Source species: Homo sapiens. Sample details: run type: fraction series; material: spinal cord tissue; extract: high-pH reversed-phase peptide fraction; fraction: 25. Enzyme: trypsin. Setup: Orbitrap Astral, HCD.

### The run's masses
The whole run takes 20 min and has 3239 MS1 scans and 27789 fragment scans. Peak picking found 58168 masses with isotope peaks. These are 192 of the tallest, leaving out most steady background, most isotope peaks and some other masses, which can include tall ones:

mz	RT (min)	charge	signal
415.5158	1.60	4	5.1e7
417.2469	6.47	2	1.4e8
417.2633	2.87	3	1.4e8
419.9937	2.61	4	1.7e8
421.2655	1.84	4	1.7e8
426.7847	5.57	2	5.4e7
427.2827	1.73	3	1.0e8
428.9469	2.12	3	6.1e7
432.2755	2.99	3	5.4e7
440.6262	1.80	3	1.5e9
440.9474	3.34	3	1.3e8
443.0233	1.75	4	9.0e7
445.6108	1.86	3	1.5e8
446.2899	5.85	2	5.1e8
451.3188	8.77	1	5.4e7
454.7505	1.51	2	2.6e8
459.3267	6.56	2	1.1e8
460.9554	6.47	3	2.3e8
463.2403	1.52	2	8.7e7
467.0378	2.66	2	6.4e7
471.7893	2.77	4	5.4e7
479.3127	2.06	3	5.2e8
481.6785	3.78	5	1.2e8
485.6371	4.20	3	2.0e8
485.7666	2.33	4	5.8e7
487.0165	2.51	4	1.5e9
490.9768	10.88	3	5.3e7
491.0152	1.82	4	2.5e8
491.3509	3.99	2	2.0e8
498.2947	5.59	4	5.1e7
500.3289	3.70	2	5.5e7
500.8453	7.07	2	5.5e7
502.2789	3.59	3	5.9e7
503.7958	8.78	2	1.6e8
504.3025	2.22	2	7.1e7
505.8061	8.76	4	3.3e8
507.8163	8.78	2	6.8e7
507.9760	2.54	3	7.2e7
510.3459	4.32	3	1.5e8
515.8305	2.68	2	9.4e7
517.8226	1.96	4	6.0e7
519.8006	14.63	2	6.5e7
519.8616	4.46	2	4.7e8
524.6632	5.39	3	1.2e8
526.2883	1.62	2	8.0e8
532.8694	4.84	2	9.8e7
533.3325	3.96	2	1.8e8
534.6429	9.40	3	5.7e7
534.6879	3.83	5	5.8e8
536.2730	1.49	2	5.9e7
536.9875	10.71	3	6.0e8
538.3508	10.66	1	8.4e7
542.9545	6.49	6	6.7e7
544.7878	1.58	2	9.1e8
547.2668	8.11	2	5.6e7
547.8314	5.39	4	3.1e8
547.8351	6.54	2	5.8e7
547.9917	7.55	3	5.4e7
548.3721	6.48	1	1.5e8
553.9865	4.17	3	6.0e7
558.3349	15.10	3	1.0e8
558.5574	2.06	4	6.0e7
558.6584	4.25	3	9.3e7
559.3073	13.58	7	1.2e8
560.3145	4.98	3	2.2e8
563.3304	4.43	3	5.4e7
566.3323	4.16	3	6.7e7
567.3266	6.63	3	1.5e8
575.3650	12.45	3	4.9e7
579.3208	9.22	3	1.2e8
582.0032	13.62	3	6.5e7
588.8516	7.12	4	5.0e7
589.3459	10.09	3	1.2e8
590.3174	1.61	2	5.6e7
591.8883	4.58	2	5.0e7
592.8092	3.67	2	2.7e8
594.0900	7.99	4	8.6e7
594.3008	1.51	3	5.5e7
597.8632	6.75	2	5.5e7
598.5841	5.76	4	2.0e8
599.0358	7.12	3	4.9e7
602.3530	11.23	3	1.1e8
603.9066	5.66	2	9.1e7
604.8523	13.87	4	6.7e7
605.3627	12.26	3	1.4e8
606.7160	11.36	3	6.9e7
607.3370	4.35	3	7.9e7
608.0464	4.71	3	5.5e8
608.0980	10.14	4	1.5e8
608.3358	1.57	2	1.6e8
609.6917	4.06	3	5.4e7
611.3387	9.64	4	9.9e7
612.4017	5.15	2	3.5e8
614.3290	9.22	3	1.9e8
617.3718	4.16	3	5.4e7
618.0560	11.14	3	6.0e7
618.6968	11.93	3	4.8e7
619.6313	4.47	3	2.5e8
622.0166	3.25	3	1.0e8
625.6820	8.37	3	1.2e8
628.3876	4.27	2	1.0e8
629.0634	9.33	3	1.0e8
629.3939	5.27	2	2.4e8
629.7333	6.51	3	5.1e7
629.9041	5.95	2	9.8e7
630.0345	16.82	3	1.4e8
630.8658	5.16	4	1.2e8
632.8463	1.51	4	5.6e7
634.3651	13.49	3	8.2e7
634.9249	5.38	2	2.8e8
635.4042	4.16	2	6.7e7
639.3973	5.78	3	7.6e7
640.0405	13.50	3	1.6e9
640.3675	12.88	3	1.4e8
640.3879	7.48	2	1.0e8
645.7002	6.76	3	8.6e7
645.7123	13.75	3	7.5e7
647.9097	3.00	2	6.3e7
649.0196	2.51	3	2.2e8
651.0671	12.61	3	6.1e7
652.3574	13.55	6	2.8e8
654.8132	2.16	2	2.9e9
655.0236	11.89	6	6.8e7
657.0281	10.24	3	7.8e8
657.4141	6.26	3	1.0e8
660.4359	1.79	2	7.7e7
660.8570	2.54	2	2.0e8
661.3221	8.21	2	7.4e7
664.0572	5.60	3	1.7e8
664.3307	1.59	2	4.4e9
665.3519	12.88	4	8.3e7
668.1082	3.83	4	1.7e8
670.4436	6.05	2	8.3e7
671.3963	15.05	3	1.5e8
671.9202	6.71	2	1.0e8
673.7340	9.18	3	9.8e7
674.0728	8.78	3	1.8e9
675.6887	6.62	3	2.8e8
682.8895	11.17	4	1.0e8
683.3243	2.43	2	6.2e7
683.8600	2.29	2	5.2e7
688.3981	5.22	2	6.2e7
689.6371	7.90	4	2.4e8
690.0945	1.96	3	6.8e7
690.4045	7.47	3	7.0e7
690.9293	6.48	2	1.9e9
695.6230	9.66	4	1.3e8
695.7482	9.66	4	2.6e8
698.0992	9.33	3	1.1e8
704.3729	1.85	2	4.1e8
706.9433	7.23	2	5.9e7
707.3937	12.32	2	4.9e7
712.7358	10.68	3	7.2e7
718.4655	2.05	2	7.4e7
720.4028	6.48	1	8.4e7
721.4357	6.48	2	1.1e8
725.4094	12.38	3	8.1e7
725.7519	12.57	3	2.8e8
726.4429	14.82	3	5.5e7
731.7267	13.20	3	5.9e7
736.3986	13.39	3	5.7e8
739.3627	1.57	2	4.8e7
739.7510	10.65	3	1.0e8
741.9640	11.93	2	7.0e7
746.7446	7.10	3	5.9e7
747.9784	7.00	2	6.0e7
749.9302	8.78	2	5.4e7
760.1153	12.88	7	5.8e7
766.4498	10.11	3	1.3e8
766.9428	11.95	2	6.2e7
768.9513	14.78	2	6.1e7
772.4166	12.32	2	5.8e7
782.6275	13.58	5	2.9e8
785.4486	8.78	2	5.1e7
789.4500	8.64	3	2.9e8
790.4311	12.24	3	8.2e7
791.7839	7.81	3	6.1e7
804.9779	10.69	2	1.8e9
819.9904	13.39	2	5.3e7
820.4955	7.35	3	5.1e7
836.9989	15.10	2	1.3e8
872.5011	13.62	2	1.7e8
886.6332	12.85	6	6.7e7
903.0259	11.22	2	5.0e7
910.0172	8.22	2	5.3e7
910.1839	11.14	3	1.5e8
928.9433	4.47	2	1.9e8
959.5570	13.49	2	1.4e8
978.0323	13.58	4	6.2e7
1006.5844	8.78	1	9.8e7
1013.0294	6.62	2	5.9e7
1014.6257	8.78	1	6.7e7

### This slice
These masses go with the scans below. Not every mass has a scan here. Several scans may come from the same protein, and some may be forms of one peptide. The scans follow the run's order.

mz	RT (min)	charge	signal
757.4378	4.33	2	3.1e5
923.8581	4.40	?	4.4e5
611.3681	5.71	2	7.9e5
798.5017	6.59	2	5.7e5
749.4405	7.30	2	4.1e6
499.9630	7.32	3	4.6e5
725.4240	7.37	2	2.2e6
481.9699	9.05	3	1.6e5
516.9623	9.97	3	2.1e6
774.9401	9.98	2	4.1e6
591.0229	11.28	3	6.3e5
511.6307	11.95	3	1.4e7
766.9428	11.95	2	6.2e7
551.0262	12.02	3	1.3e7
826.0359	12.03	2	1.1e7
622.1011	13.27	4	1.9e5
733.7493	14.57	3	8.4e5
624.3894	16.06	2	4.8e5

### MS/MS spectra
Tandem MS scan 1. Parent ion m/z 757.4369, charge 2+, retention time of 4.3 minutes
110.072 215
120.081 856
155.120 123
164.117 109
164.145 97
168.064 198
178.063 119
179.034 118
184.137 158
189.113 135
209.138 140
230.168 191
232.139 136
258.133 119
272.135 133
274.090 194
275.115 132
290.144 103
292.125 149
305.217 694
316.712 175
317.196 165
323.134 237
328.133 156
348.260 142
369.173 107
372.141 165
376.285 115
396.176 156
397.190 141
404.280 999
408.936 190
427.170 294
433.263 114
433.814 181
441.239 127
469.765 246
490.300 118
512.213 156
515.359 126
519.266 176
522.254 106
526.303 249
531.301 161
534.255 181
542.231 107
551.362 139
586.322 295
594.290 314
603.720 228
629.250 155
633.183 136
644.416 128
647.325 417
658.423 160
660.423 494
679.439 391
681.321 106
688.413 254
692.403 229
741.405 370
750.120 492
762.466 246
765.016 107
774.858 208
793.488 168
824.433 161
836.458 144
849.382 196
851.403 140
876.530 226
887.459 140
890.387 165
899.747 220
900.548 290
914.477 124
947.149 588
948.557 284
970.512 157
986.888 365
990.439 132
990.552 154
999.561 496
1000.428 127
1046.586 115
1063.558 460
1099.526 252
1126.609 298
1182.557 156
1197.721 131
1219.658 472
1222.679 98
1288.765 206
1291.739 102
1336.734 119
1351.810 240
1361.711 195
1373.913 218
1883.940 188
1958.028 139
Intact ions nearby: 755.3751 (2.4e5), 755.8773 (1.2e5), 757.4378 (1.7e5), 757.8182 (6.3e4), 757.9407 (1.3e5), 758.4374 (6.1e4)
Fragment matches:
- y3, 679.439
- b1, 404.280
- b2, 551.362
- b3, 688.413
- b6, 1063.558
- y4-CH4SO, 762.466
- b6-CH4SO, 999.561
- a1, 376.285
- a3, 660.423
- immonium H, 110.072
- immonium F, 120.081
- cleaved tag, 305.217
Best hit: (tmtpro)-VFHM(ox)LDK(tmtpro)
Confidence: high, 95%
Source protein: Parvalbumin alpha (PVALB, P20472)

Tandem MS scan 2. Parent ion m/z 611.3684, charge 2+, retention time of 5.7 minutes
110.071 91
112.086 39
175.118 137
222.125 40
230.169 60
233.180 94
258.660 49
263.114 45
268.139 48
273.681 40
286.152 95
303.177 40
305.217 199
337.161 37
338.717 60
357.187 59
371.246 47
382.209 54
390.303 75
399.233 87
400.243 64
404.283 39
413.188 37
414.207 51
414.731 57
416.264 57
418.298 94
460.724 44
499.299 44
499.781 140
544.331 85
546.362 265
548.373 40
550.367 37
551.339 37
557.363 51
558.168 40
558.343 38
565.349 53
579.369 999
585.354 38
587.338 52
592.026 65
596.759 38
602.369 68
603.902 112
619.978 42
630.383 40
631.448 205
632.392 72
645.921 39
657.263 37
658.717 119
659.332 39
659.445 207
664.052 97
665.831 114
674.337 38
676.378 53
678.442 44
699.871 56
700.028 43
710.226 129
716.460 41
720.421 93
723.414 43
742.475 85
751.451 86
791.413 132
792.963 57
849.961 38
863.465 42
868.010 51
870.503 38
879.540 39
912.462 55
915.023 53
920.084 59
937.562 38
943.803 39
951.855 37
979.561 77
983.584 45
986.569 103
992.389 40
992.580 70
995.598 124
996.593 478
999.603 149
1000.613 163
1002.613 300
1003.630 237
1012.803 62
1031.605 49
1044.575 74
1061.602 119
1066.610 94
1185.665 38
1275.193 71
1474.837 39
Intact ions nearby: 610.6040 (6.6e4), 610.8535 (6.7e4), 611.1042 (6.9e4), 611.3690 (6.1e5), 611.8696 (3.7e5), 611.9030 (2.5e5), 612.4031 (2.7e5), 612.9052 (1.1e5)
Fragment matches:
- y1, 175.118
- y2, 303.177
- y3, 416.264
- y5, 676.378
- b1, 418.298
- b2, 546.362
- b3, 659.445
- y2-NH3, 286.152
- y3-NH3, 399.233
- y4-CH4SO, 499.299
- b4-CH4SO, 742.475
- a1, 390.303
- a3, 631.448
- prec-CH4SO++, 579.369
- prec-H2O++, 602.369
- immonium R-NH3, 112.086
- cleaved tag, 305.217
Best hit: (tmtpro)-LQIM(ox)LQR
Confidence: very high, 98%
Source protein: Phosphofurin acidic cluster sorting protein 2 (PACS2, Q86VP3) (or a close relative)

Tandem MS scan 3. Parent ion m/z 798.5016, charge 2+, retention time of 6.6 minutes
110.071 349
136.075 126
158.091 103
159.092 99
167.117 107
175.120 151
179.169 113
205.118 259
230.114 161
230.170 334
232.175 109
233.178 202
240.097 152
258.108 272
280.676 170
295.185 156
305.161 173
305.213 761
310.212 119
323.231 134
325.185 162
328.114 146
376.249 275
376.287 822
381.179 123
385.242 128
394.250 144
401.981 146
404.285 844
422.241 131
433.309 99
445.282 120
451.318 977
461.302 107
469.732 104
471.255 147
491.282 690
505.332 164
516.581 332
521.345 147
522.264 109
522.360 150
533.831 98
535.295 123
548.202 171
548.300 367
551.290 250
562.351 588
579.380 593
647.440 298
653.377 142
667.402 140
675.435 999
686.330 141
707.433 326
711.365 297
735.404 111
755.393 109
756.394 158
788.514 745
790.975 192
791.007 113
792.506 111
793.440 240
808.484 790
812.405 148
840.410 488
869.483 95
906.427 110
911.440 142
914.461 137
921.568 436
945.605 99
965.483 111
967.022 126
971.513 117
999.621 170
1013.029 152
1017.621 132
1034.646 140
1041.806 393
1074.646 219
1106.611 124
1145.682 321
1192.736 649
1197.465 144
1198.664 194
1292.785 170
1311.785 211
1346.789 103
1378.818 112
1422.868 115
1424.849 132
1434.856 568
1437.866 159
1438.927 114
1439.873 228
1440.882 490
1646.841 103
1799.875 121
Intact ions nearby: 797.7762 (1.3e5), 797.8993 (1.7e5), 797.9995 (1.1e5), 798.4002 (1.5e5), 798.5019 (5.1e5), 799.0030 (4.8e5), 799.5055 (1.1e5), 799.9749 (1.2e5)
Fragment matches:
- y1, 451.318
- y2, 522.360
- y3, 579.380
- y4, 707.433
- y5, 808.484
- y6, 921.568
- y7, 1034.646
- y9, 1192.736
- b1, 404.285
- b2, 505.332
- b3, 562.351
- b4, 675.435
- b5, 788.514
- b7, 1017.621
- b8, 1074.646
- b9, 1145.682
- y1-H2O, 433.309
- b7-H2O, 999.621
- a1, 376.287
- a4, 647.440
- int. TGII, 385.242
- cleaved tag, 305.213
Best hit: (tmtpro)-VTGIITQGAK(tmtpro)
Confidence: very high, 99%
Source protein: EGF-like repeat and discoidin I-like domain-containing protein 3 (EDIL3, O43854)
Another precursor seems to contribute: (tmtpro)-ADGYEPPVQESV/2 at m/z 797.90, with y2 205.118, b3 548.300, b4 711.365, y7 755.393, b5 840.410

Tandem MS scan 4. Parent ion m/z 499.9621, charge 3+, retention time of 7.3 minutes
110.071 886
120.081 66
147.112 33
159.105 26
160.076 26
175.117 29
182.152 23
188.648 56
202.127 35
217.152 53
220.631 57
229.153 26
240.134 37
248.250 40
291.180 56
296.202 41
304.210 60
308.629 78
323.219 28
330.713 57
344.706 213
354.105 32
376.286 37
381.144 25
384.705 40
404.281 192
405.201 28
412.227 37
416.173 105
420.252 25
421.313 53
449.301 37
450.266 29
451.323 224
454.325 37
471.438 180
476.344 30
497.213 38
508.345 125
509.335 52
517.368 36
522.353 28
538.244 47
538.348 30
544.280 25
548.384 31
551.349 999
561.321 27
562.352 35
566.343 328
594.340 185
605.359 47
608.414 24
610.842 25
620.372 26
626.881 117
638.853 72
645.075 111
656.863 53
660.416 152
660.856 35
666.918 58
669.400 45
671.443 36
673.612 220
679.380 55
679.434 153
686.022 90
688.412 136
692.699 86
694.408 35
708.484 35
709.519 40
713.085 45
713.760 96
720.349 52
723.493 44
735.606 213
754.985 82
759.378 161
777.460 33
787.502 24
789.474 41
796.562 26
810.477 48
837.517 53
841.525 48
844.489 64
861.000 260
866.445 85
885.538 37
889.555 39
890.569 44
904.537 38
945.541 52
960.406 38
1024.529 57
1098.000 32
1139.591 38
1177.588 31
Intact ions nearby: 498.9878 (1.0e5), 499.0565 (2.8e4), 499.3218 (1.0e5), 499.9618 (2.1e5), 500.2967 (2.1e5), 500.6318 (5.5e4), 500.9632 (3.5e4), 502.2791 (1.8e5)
Against scan 1, the neutral mass is about 15.99 Da lighter. The peaks in common include that scan's b1, b2, b3 and y3.
Fragment matches:
- y1, 451.323
- y2, 566.343
- y3, 679.434
- y4, 810.477
- b1, 404.281
- b2, 551.349
- b3, 688.412
- b3++, 344.706
- a1, 376.286
- a3, 660.416
- int. FHM, 416.173
- immonium H, 110.071
- immonium F, 120.081
Best hit: (tmtpro)-VFHMLDK(tmtpro)
Confidence: high, 95%
Source protein: Parvalbumin alpha (PVALB, P20472)

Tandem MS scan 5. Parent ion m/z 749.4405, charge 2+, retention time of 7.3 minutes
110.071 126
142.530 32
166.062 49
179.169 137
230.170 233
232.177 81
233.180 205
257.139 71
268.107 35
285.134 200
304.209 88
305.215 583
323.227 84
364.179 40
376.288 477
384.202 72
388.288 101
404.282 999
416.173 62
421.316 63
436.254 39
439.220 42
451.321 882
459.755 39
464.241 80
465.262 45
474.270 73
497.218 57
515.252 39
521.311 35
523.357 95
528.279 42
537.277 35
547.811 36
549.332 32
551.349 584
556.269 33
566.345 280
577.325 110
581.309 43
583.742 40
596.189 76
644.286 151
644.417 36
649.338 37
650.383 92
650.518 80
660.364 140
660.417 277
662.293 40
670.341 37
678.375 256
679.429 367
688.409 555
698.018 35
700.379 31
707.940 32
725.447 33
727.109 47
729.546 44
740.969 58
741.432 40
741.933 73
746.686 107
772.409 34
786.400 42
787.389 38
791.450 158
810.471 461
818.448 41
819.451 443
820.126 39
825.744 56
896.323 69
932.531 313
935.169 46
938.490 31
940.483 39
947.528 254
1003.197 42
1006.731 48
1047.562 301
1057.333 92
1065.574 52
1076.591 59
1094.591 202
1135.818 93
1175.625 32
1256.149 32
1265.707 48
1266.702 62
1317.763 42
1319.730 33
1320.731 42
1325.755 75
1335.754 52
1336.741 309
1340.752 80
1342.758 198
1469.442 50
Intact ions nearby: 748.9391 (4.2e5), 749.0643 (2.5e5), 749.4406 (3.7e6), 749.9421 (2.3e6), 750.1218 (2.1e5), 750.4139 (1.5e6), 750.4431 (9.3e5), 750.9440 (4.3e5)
The same neutral mass as scan 4, at another charge and at about the same time. Recurring here: that scan's b1, b2, b3, y1, y2, y3 and y4.
Fragment matches:
- y1, 451.321
- y2, 566.345
- y3, 679.429
- y4, 810.471
- y5, 947.528
- y5++, 474.270
- y6, 1094.591
- b1, 404.282
- b2, 551.349
- b3, 688.409
- b4, 819.451
- b5, 932.531
- b6, 1047.562
- y5-H2O++, 465.262
- y6-H2O, 1076.591
- a1, 376.288
- a2, 523.357
- a3, 660.417
- a4, 791.450
- int. FH-CO, 257.139
- int. FH, 285.134
- int. FHM, 416.173
- int. HMLD, 497.218
- immonium H, 110.071
- cleaved tag, 305.215
Best hit: (tmtpro)-VFHMLDK(tmtpro)
Confidence: very high, 99%
Source protein: Parvalbumin alpha (PVALB, P20472)

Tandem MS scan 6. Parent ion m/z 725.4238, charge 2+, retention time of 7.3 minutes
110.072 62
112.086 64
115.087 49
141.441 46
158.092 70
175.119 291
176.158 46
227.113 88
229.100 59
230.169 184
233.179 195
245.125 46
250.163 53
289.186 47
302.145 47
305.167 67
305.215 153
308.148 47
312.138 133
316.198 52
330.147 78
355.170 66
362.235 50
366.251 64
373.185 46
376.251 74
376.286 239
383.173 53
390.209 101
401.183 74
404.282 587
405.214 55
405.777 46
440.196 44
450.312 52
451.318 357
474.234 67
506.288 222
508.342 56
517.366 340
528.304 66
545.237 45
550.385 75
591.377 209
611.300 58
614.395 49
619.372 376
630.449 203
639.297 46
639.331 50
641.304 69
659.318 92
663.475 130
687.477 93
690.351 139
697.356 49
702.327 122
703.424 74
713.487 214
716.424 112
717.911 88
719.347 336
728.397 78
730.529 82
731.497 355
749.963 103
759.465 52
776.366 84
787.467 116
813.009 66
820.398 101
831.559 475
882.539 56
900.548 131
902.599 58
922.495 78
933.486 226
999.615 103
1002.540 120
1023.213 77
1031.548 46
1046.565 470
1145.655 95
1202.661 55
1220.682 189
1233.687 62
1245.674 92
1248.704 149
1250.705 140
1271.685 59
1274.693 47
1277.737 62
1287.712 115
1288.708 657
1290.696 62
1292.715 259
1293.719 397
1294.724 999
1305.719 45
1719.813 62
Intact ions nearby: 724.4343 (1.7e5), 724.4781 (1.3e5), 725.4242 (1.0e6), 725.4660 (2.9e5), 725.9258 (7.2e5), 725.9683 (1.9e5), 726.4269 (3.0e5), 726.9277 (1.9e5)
Fragment matches:
- y1, 175.119
- y4, 390.209
- y7, 719.347
- y8, 820.398
- y9, 933.486
- y10, 1046.565
- b1, 404.282
- b2, 517.366
- b3, 630.449
- b4, 731.497
- y1-NH3, 158.092
- y2-NH3, 245.125
- y3-NH3, 302.145
- y4-NH3, 373.185
- y5-NH3, 474.234
- y7-NH3, 702.327
- b4-H2O, 713.487
- a1, 376.286
- prec-H2O++, 716.424
- int. TPM-H2O, 312.138
- int. TPM, 330.147
- int. PMTA, 401.183
- int. PMTAGS, 545.237
- immonium R-NH3, 112.086
- cleaved tag, 305.215
Best hit: (tmtpro)-VILTPMTAGSR
Confidence: very high, 99%
Source protein: Collagen alpha-1(XII) chain (COL12A1, Q99715)

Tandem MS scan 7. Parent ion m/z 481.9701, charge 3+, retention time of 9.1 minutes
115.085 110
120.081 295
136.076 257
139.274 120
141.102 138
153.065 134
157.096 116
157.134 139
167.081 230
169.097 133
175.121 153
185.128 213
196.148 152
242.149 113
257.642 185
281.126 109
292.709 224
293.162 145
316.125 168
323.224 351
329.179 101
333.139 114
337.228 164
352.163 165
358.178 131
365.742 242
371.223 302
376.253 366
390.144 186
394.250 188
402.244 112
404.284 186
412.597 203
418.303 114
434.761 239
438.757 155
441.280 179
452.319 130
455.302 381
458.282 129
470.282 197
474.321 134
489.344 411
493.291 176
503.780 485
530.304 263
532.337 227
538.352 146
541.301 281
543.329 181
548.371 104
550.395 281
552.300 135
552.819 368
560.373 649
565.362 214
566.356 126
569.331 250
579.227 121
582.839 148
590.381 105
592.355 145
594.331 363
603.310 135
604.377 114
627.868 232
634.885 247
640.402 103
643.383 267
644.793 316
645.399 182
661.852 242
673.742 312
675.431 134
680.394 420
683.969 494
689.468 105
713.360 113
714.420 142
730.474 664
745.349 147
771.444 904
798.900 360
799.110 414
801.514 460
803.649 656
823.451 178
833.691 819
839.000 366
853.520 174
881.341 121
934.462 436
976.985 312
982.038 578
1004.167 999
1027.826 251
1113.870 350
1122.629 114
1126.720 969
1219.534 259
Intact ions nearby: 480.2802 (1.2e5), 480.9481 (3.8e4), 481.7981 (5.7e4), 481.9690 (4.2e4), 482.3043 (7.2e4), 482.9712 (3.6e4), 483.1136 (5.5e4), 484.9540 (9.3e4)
Fragment matches:
- y1, 175.121
- y3, 402.244
- y4, 530.304
- y5, 643.383
- y6, 714.420
- y7, 771.444
- b1, 376.253
- b2, 489.344
- b3, 560.373
- b5, 730.474
- b6, 801.514
Best hit: (tmtpro)-ALALGALQNIR
Confidence: very high, 99%
Source protein: Collagen alpha-1(XII) chain (COL12A1, Q99715)

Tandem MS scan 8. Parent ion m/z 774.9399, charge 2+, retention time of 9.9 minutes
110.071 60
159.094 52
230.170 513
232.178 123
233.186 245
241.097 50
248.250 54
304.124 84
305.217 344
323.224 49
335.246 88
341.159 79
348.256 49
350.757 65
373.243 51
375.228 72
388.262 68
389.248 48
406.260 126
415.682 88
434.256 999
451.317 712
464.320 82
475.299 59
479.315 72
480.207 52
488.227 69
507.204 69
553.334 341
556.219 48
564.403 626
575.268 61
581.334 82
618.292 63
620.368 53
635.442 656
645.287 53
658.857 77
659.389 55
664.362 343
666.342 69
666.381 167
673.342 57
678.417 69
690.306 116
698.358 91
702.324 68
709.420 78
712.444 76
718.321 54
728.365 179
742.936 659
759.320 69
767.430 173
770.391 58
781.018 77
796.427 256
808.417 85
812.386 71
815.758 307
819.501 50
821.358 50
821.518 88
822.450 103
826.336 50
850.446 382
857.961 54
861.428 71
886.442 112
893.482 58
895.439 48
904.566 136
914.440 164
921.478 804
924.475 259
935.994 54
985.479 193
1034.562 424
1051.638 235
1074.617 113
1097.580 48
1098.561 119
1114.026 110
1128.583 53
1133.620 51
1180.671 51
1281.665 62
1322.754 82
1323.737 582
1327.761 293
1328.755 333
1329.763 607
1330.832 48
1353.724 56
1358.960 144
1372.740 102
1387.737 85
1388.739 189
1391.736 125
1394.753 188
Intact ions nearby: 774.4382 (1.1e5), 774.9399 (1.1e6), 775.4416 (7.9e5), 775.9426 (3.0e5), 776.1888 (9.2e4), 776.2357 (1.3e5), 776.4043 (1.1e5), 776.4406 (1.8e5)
Fragment matches:
- y1, 451.317
- y2, 564.403
- y3, 635.442
- y4, 821.518
- b1, 434.256
- b2, 581.334
- b3, 728.365
- b4, 914.440
- b5, 985.479
- b6, 1098.561
- b3-CH4SO, 664.362
- b4-CH4SO, 850.446
- b5-CH4SO, 921.478
- b6-CH4SO, 1034.562
- a1, 406.260
- a2, 553.334
- a4, 886.442
- prec-CH4SO++, 742.936
- immonium W, 159.094
- cleaved tag, 305.217
Best hit: (tmtpro)-EFM(ox)WALK(tmtpro)
Confidence: very high, 99%
Source protein: Myotrophin (MTPN, P58546)

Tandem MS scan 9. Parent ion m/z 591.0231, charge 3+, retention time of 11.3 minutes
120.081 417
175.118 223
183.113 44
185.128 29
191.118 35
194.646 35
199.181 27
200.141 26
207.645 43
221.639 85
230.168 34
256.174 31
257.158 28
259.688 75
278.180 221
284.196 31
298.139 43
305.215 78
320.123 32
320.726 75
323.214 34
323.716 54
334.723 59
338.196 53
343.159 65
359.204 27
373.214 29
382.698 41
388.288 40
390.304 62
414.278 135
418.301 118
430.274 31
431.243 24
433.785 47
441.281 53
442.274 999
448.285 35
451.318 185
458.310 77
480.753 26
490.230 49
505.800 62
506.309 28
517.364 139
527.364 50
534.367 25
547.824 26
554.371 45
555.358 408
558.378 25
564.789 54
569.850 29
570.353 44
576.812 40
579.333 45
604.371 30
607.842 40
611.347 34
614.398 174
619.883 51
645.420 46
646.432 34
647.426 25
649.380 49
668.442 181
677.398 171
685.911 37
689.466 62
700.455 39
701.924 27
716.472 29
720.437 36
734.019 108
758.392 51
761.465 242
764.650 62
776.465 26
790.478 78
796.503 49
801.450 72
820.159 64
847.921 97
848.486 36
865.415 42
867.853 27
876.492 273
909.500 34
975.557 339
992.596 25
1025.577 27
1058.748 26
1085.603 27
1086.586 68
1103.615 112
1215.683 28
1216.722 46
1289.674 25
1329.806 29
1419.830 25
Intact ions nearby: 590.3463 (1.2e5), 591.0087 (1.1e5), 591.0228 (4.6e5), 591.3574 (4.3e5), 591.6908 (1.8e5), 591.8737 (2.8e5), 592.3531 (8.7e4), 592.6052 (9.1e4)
Fragment matches:
- y1, 175.118
- y4, 458.310
- y6, 614.398
- y7, 761.465
- y8, 876.492
- y9, 975.557
- y10, 1103.615
- y11, 1216.722
- y12, 1329.806
- b1, 442.274
- b1++, 221.639
- b2, 555.358
- b2++, 278.180
- b3, 668.442
- b3++, 334.723
- b4, 796.503
- b5++, 448.285
- b6++, 505.800
- b7++, 579.333
- b8++, 607.842
- y2-H2O, 256.174
- y2-NH3, 257.158
- y4-NH3, 441.281
- y10-H2O, 1085.603
- y10-NH3, 1086.586
- b6-H2O, 992.596
- a1, 414.278
- a2, 527.364
- int. LA, 185.128
- int. VLA, 284.196
- int. DFG, 320.123
- int. QVD, 343.159
- int. QVDF, 490.230
- immonium F, 120.081
- cleaved tag, 305.215
Best hit: (tmtpro)-HLIQVDFGVLAVR
Confidence: very high, 99%
Source protein: E3 ubiquitin-protein ligase RNF213 (RNF213, Q63HN8)

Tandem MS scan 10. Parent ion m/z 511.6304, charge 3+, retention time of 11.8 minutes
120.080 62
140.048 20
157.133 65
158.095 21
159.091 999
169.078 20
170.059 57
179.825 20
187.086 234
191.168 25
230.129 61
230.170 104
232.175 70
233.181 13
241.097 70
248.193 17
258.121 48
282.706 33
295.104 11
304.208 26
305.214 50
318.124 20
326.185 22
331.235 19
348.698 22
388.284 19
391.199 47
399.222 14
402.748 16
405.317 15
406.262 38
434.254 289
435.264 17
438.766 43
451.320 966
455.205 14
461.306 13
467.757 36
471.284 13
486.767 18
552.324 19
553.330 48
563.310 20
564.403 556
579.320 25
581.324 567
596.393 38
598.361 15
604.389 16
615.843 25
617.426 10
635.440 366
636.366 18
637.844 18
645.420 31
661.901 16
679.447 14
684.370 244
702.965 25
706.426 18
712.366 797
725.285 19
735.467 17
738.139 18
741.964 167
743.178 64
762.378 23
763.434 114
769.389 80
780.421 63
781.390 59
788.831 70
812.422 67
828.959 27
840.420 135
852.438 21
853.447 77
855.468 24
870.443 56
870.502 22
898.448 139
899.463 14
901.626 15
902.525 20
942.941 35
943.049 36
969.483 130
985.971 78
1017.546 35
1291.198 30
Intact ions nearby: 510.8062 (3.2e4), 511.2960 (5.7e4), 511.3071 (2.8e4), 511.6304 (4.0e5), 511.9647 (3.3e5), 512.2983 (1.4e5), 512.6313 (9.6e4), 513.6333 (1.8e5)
Relative to scan 8, this peptide measures about 16.00 Da lighter. Recurring here: scan 8's b1, b2, y1, y2 and y3. Moved by the same mass: scan 8's b3 to 712.366, b4 to 898.448, b5 to 969.483.
Fragment matches:
- y1, 451.320
- y2, 564.403
- y2++, 282.706
- y3, 635.440
- b1, 434.254
- b2, 581.324
- b3, 712.366
- b4, 898.448
- b5, 969.483
- y3-H2O, 617.426
- y4-NH3++, 402.748
- b2-H2O, 563.310
- a1, 406.262
- a2, 553.330
- a3, 684.370
- int. WA-CO, 230.129
- int. WA, 258.121
- int. MW, 318.124
- immonium F, 120.080
- immonium W, 159.091
- cleaved tag, 305.214
Best hit: (tmtpro)-EFMWALK(tmtpro)
Confidence: high, 95%
Source protein: Myotrophin (MTPN, P58546)

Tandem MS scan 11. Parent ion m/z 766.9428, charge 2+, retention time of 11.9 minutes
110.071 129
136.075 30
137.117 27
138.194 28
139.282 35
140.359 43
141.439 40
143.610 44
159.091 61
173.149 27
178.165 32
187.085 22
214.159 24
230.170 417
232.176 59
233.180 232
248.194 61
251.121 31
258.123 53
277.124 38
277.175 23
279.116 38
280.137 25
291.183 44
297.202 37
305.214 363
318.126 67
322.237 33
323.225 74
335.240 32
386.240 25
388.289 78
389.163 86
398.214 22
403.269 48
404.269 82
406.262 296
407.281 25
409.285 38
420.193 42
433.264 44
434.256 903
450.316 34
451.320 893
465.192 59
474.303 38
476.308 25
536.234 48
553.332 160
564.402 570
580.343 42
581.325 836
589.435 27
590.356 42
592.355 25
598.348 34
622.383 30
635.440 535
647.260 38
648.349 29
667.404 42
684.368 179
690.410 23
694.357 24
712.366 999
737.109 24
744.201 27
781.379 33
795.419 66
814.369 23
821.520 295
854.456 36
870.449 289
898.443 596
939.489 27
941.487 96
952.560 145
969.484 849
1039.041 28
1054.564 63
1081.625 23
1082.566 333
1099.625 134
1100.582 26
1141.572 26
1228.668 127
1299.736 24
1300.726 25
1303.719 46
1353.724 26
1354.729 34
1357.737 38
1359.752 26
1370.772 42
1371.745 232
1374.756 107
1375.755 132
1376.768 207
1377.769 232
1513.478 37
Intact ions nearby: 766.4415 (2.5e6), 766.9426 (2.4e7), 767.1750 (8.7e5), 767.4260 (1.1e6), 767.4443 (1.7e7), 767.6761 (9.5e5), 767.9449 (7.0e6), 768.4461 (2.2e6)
The same neutral mass as scan 10, at another charge and at about the same time. The peaks in common include that scan's b1, b2, b3, b4, b5, y1, y2 and y3.
Fragment matches:
- y1, 451.320
- y2, 564.402
- y3, 635.440
- y4, 821.520
- y5, 952.560
- y6, 1099.625
- b1, 434.256
- b2, 581.325
- b3, 712.366
- b4, 898.443
- b5, 969.484
- b6, 1082.566
- b3-H2O, 694.357
- a1, 406.262
- a2, 553.332
- a3, 684.368
- a4, 870.449
- a5, 941.487
- a6, 1054.564
- int. FM-CO, 251.121
- int. WA, 258.123
- int. FM, 279.116
- int. MW, 318.126
- int. MWA, 389.163
- int. FMW, 465.192
- int. FMWA, 536.234
- immonium W, 159.091
- cleaved tag, 305.214
Best hit: (tmtpro)-EFMWALK(tmtpro)
Confidence: very high, 99%
Source protein: Myotrophin (MTPN, P58546)

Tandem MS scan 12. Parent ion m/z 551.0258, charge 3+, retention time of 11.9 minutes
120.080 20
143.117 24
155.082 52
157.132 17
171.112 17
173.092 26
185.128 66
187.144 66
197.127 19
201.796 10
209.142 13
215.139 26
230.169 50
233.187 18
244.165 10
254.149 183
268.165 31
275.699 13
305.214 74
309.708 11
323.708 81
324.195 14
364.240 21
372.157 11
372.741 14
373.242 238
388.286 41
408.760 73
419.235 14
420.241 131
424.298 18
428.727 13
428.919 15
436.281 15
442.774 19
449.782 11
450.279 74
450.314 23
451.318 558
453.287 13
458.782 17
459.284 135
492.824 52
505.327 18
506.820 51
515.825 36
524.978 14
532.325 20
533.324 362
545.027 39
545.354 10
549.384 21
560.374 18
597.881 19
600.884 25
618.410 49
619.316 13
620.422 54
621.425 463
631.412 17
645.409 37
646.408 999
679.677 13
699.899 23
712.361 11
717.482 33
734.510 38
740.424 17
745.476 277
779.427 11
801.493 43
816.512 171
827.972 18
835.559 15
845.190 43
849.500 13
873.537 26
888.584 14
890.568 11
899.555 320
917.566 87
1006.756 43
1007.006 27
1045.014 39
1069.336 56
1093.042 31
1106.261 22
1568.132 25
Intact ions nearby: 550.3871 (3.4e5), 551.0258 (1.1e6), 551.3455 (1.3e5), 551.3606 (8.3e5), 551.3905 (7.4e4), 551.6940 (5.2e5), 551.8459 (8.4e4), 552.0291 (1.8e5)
Fragment matches:
- y1, 451.318
- y2++, 275.699
- y3, 621.425
- y4, 734.510
- y5, 835.559
- b1, 420.241
- b2, 533.324
- b3, 646.408
- b4, 745.476
- b5, 816.512
- b6, 917.566
- y4-NH3, 717.482
- y6-H2O, 888.584
- b6-H2O, 899.555
- a2, 505.327
- a3, 618.410
- prec-H2O+++, 545.027
- prec-NH3+++, 545.354
- int. VA-CO, 143.117
- int. AT-H2O, 155.082
- int. IA-CO, 157.132
- int. VA, 171.112
- int. AT, 173.092
- int. IA, 185.128
- int. TI-CO, 187.144
- int. TI-H2O, 197.127
- int. TI, 215.139
- cleaved tag, 305.214
Best hit: (tmtpro)-DLIVATIAVK(tmtpro)
Confidence: very high, 99%
Source protein: Bifunctional purine biosynthesis protein ATIC (ATIC, P31939)

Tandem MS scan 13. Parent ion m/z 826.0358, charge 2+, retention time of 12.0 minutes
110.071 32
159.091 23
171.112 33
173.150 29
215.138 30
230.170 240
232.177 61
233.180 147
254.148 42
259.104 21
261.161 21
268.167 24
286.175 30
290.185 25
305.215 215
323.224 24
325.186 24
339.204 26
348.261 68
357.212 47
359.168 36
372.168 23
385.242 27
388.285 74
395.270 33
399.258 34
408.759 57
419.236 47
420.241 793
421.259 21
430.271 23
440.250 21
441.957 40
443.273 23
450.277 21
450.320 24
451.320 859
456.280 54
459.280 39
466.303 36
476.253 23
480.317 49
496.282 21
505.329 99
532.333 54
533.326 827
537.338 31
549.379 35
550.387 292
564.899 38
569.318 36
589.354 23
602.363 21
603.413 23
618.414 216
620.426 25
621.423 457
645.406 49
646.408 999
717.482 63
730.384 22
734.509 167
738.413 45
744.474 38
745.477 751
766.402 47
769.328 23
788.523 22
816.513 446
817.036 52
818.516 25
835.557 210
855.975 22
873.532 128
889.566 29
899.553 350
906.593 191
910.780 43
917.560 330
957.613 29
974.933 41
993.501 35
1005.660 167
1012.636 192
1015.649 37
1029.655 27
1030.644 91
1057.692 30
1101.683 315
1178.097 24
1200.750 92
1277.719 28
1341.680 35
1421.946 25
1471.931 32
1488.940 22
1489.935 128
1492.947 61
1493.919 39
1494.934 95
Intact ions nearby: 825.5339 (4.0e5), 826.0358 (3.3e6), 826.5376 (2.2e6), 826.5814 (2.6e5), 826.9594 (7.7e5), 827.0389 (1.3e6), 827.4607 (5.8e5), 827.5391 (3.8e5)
Same neutral mass as scan 12, at another charge and at about the same time. The peaks in common include scan 12's b3, b4, b5, b6, y1, y3, y4 and y5.
Fragment matches:
- y1, 451.320
- y2, 550.387
- y3, 621.423
- y4, 734.509
- y5, 835.557
- y6, 906.593
- y7, 1005.660
- b1, 420.241
- b2, 533.326
- b3, 646.408
- b4, 745.477
- b5, 816.513
- b6, 917.560
- b7, 1030.644
- b8, 1101.683
- b9, 1200.750
- y3-H2O, 603.413
- y4-NH3, 717.482
- y6-NH3, 889.566
- b6-H2O, 899.553
- b7-H2O, 1012.636
- a2, 505.329
- a3, 618.414
- a5, 788.523
- prec-H2O++, 817.036
- int. VA, 171.112
- int. TI, 215.138
- int. ATI-H2O, 268.167
- int. ATI, 286.175
- int. ATIA, 357.212
- int. IVAT, 385.242
- cleaved tag, 305.215
Best hit: (tmtpro)-DLIVATIAVK(tmtpro)
Confidence: very high, 99%
Source protein: Bifunctional purine biosynthesis protein ATIC (ATIC, P31939)

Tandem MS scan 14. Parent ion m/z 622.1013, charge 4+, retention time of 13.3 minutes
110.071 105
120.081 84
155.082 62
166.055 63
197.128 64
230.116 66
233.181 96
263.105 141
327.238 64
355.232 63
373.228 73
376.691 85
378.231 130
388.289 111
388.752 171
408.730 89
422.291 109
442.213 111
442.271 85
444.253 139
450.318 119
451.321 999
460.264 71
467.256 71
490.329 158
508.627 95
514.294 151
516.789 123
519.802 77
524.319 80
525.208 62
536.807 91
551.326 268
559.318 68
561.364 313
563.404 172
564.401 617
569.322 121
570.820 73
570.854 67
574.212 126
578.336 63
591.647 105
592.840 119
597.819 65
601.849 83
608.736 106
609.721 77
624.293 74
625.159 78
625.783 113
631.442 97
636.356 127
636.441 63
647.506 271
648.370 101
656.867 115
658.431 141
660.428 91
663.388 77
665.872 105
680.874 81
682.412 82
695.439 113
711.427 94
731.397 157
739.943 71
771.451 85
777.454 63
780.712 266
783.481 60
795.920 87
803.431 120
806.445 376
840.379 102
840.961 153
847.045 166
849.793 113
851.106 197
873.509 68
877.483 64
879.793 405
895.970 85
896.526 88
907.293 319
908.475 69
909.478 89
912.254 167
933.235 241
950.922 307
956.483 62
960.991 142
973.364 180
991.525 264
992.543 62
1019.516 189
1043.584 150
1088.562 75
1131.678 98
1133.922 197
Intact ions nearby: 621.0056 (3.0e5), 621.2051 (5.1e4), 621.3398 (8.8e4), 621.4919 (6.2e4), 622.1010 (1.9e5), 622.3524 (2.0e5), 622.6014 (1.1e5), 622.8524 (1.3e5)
Fragment matches:
- y1, 451.321
- y2, 564.401
- y3, 695.439
- y7++, 578.336
- b3, 561.364
- b4, 658.431
- b8++, 551.326
- b9++, 601.849
- b10++, 665.872
- b11++, 731.397
- b14++, 895.970
- y7-H2O++, 569.322
- b9-H2O++, 592.840
- b10-H2O++, 656.867
Best hit: AGK(tmtpro)PVIC(cam)ATQMLESMIK(tmtpro)
Confidence: very high, 99%
Source protein: Pyruvate kinase PKM (PKM, P14618)

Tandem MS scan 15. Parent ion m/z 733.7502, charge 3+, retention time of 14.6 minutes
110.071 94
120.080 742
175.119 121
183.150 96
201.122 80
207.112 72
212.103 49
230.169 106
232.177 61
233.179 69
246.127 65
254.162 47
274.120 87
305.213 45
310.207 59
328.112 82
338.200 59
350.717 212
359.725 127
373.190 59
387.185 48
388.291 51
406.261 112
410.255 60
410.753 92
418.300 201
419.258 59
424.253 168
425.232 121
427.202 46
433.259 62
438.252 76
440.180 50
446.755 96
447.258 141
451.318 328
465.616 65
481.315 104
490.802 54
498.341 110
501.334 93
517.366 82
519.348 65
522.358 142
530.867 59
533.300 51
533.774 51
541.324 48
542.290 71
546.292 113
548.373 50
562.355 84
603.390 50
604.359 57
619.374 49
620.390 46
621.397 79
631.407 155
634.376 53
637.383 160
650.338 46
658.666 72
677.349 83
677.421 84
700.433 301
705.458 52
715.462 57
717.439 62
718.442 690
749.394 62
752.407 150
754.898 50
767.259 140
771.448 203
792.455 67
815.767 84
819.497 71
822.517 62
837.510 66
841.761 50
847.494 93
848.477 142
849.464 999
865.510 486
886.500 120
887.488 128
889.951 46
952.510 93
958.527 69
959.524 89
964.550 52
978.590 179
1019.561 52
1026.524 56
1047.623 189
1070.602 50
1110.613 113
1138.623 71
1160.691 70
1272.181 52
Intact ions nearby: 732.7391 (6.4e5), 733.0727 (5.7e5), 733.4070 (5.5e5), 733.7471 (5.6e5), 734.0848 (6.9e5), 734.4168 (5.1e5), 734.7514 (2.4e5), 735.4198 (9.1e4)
Fragment matches:
- y1, 451.318
- y2, 522.358
- y3, 637.383
- y4, 752.407
- y5, 849.464
- y5++, 425.232
- b1, 418.300
- b2, 517.366
- b3, 631.407
- b4, 718.442
- b5, 865.510
- b6, 978.590
- b7, 1138.623
- y3-H2O, 619.374
- b4-H2O, 700.433
- b5-H2O, 847.494
- b5-NH3, 848.477
- a5, 837.510
- int. LC(cam)-CO, 246.127
- int. LC(cam), 274.120
- int. PDD, 328.112
- int. C(cam)LV, 373.190
- immonium F, 120.080
- cleaved tag, 305.213
Best hit: (tmtpro)-IVNSFLC(cam)LVPDDAK(tmtpro)
Confidence: very high, 99%
Source protein: FHF complex subunit HOOK interacting protein 2A (FHIP2A, Q5W0V3)

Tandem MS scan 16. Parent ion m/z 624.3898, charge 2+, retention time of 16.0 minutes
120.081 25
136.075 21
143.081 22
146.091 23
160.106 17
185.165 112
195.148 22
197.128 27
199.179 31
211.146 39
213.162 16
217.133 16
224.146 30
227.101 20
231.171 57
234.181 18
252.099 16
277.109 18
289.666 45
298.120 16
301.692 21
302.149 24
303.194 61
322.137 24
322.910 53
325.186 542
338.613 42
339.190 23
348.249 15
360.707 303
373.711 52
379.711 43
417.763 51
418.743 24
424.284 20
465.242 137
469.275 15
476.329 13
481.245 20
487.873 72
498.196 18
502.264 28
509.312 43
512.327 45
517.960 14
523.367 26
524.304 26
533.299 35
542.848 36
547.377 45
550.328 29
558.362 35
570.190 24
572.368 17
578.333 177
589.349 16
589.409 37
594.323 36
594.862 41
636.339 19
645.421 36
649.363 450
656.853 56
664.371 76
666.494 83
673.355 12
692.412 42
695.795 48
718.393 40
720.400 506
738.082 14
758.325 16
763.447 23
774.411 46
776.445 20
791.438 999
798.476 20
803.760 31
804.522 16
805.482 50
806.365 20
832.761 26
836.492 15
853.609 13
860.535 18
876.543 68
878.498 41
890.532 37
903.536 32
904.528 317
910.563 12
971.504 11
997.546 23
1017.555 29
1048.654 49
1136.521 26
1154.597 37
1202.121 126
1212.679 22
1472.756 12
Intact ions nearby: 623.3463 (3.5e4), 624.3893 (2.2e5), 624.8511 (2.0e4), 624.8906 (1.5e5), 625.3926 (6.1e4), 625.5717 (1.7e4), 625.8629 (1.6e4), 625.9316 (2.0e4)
Fragment matches:
- y2, 231.171
- b1, 465.242
- b2, 578.333
- b3, 649.363
- b4, 720.400
- b5, 791.438
- b6, 904.528
- a2, 550.328
- a5, 763.447
- int. AA, 143.081
Best hit: (tmtpro)-C(cam)LAAALIVL
Confidence: very high, 99%
Source protein: a variant or close relative of Pyruvate kinase PKM (PKM, P14618)

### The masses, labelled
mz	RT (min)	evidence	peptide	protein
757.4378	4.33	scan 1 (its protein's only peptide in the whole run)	(tmtpro)-VFHM(ox)LDK(tmtpro)	PVALB (rests on one peptide)
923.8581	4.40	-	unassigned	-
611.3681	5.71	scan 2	(tmtpro)-LQIM(ox)LQR	PACS2 (or a close relative)
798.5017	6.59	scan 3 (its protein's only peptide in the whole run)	(tmtpro)-VTGIITQGAK(tmtpro)	EDIL3 (rests on one peptide)
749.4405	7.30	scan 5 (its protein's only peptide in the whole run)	(tmtpro)-VFHMLDK(tmtpro)	PVALB (rests on one peptide)
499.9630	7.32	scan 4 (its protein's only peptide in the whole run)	(tmtpro)-VFHMLDK(tmtpro)	PVALB (rests on one peptide)
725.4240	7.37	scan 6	(tmtpro)-VILTPMTAGSR	COL12A1
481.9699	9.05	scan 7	(tmtpro)-ALALGALQNIR	COL12A1
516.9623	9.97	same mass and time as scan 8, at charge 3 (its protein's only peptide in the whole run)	(tmtpro)-EFM(ox)WALK(tmtpro)	MTPN (rests on one peptide)
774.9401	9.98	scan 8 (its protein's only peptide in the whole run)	(tmtpro)-EFM(ox)WALK(tmtpro)	MTPN (rests on one peptide)
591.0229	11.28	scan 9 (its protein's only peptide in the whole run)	(tmtpro)-HLIQVDFGVLAVR	RNF213 (rests on one peptide)
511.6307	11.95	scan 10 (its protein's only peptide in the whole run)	(tmtpro)-EFMWALK(tmtpro)	MTPN (rests on one peptide)
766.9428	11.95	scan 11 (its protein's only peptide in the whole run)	(tmtpro)-EFMWALK(tmtpro)	MTPN (rests on one peptide)
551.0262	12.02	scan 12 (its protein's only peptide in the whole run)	(tmtpro)-DLIVATIAVK(tmtpro)	ATIC (rests on one peptide)
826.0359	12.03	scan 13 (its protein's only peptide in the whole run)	(tmtpro)-DLIVATIAVK(tmtpro)	ATIC (rests on one peptide)
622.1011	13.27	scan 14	AGK(tmtpro)PVIC(cam)ATQMLESMIK(tmtpro)	PKM
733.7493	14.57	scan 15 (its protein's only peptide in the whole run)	(tmtpro)-IVNSFLC(cam)LVPDDAK(tmtpro)	FHIP2A (rests on one peptide)
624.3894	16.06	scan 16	(tmtpro)-C(cam)LAAALIVL	a variant or close relative of PKM

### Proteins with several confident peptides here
- Scans 6 and 7: 2 peptides of Collagen alpha-1(XII) chain (COL12A1, Q99715). These scans cover residues 366-376 and 2385-2395 of its 3063 residues.
- Scans 14 and 16: 2 peptides of Pyruvate kinase PKM (PKM, P14618) or of its close relatives.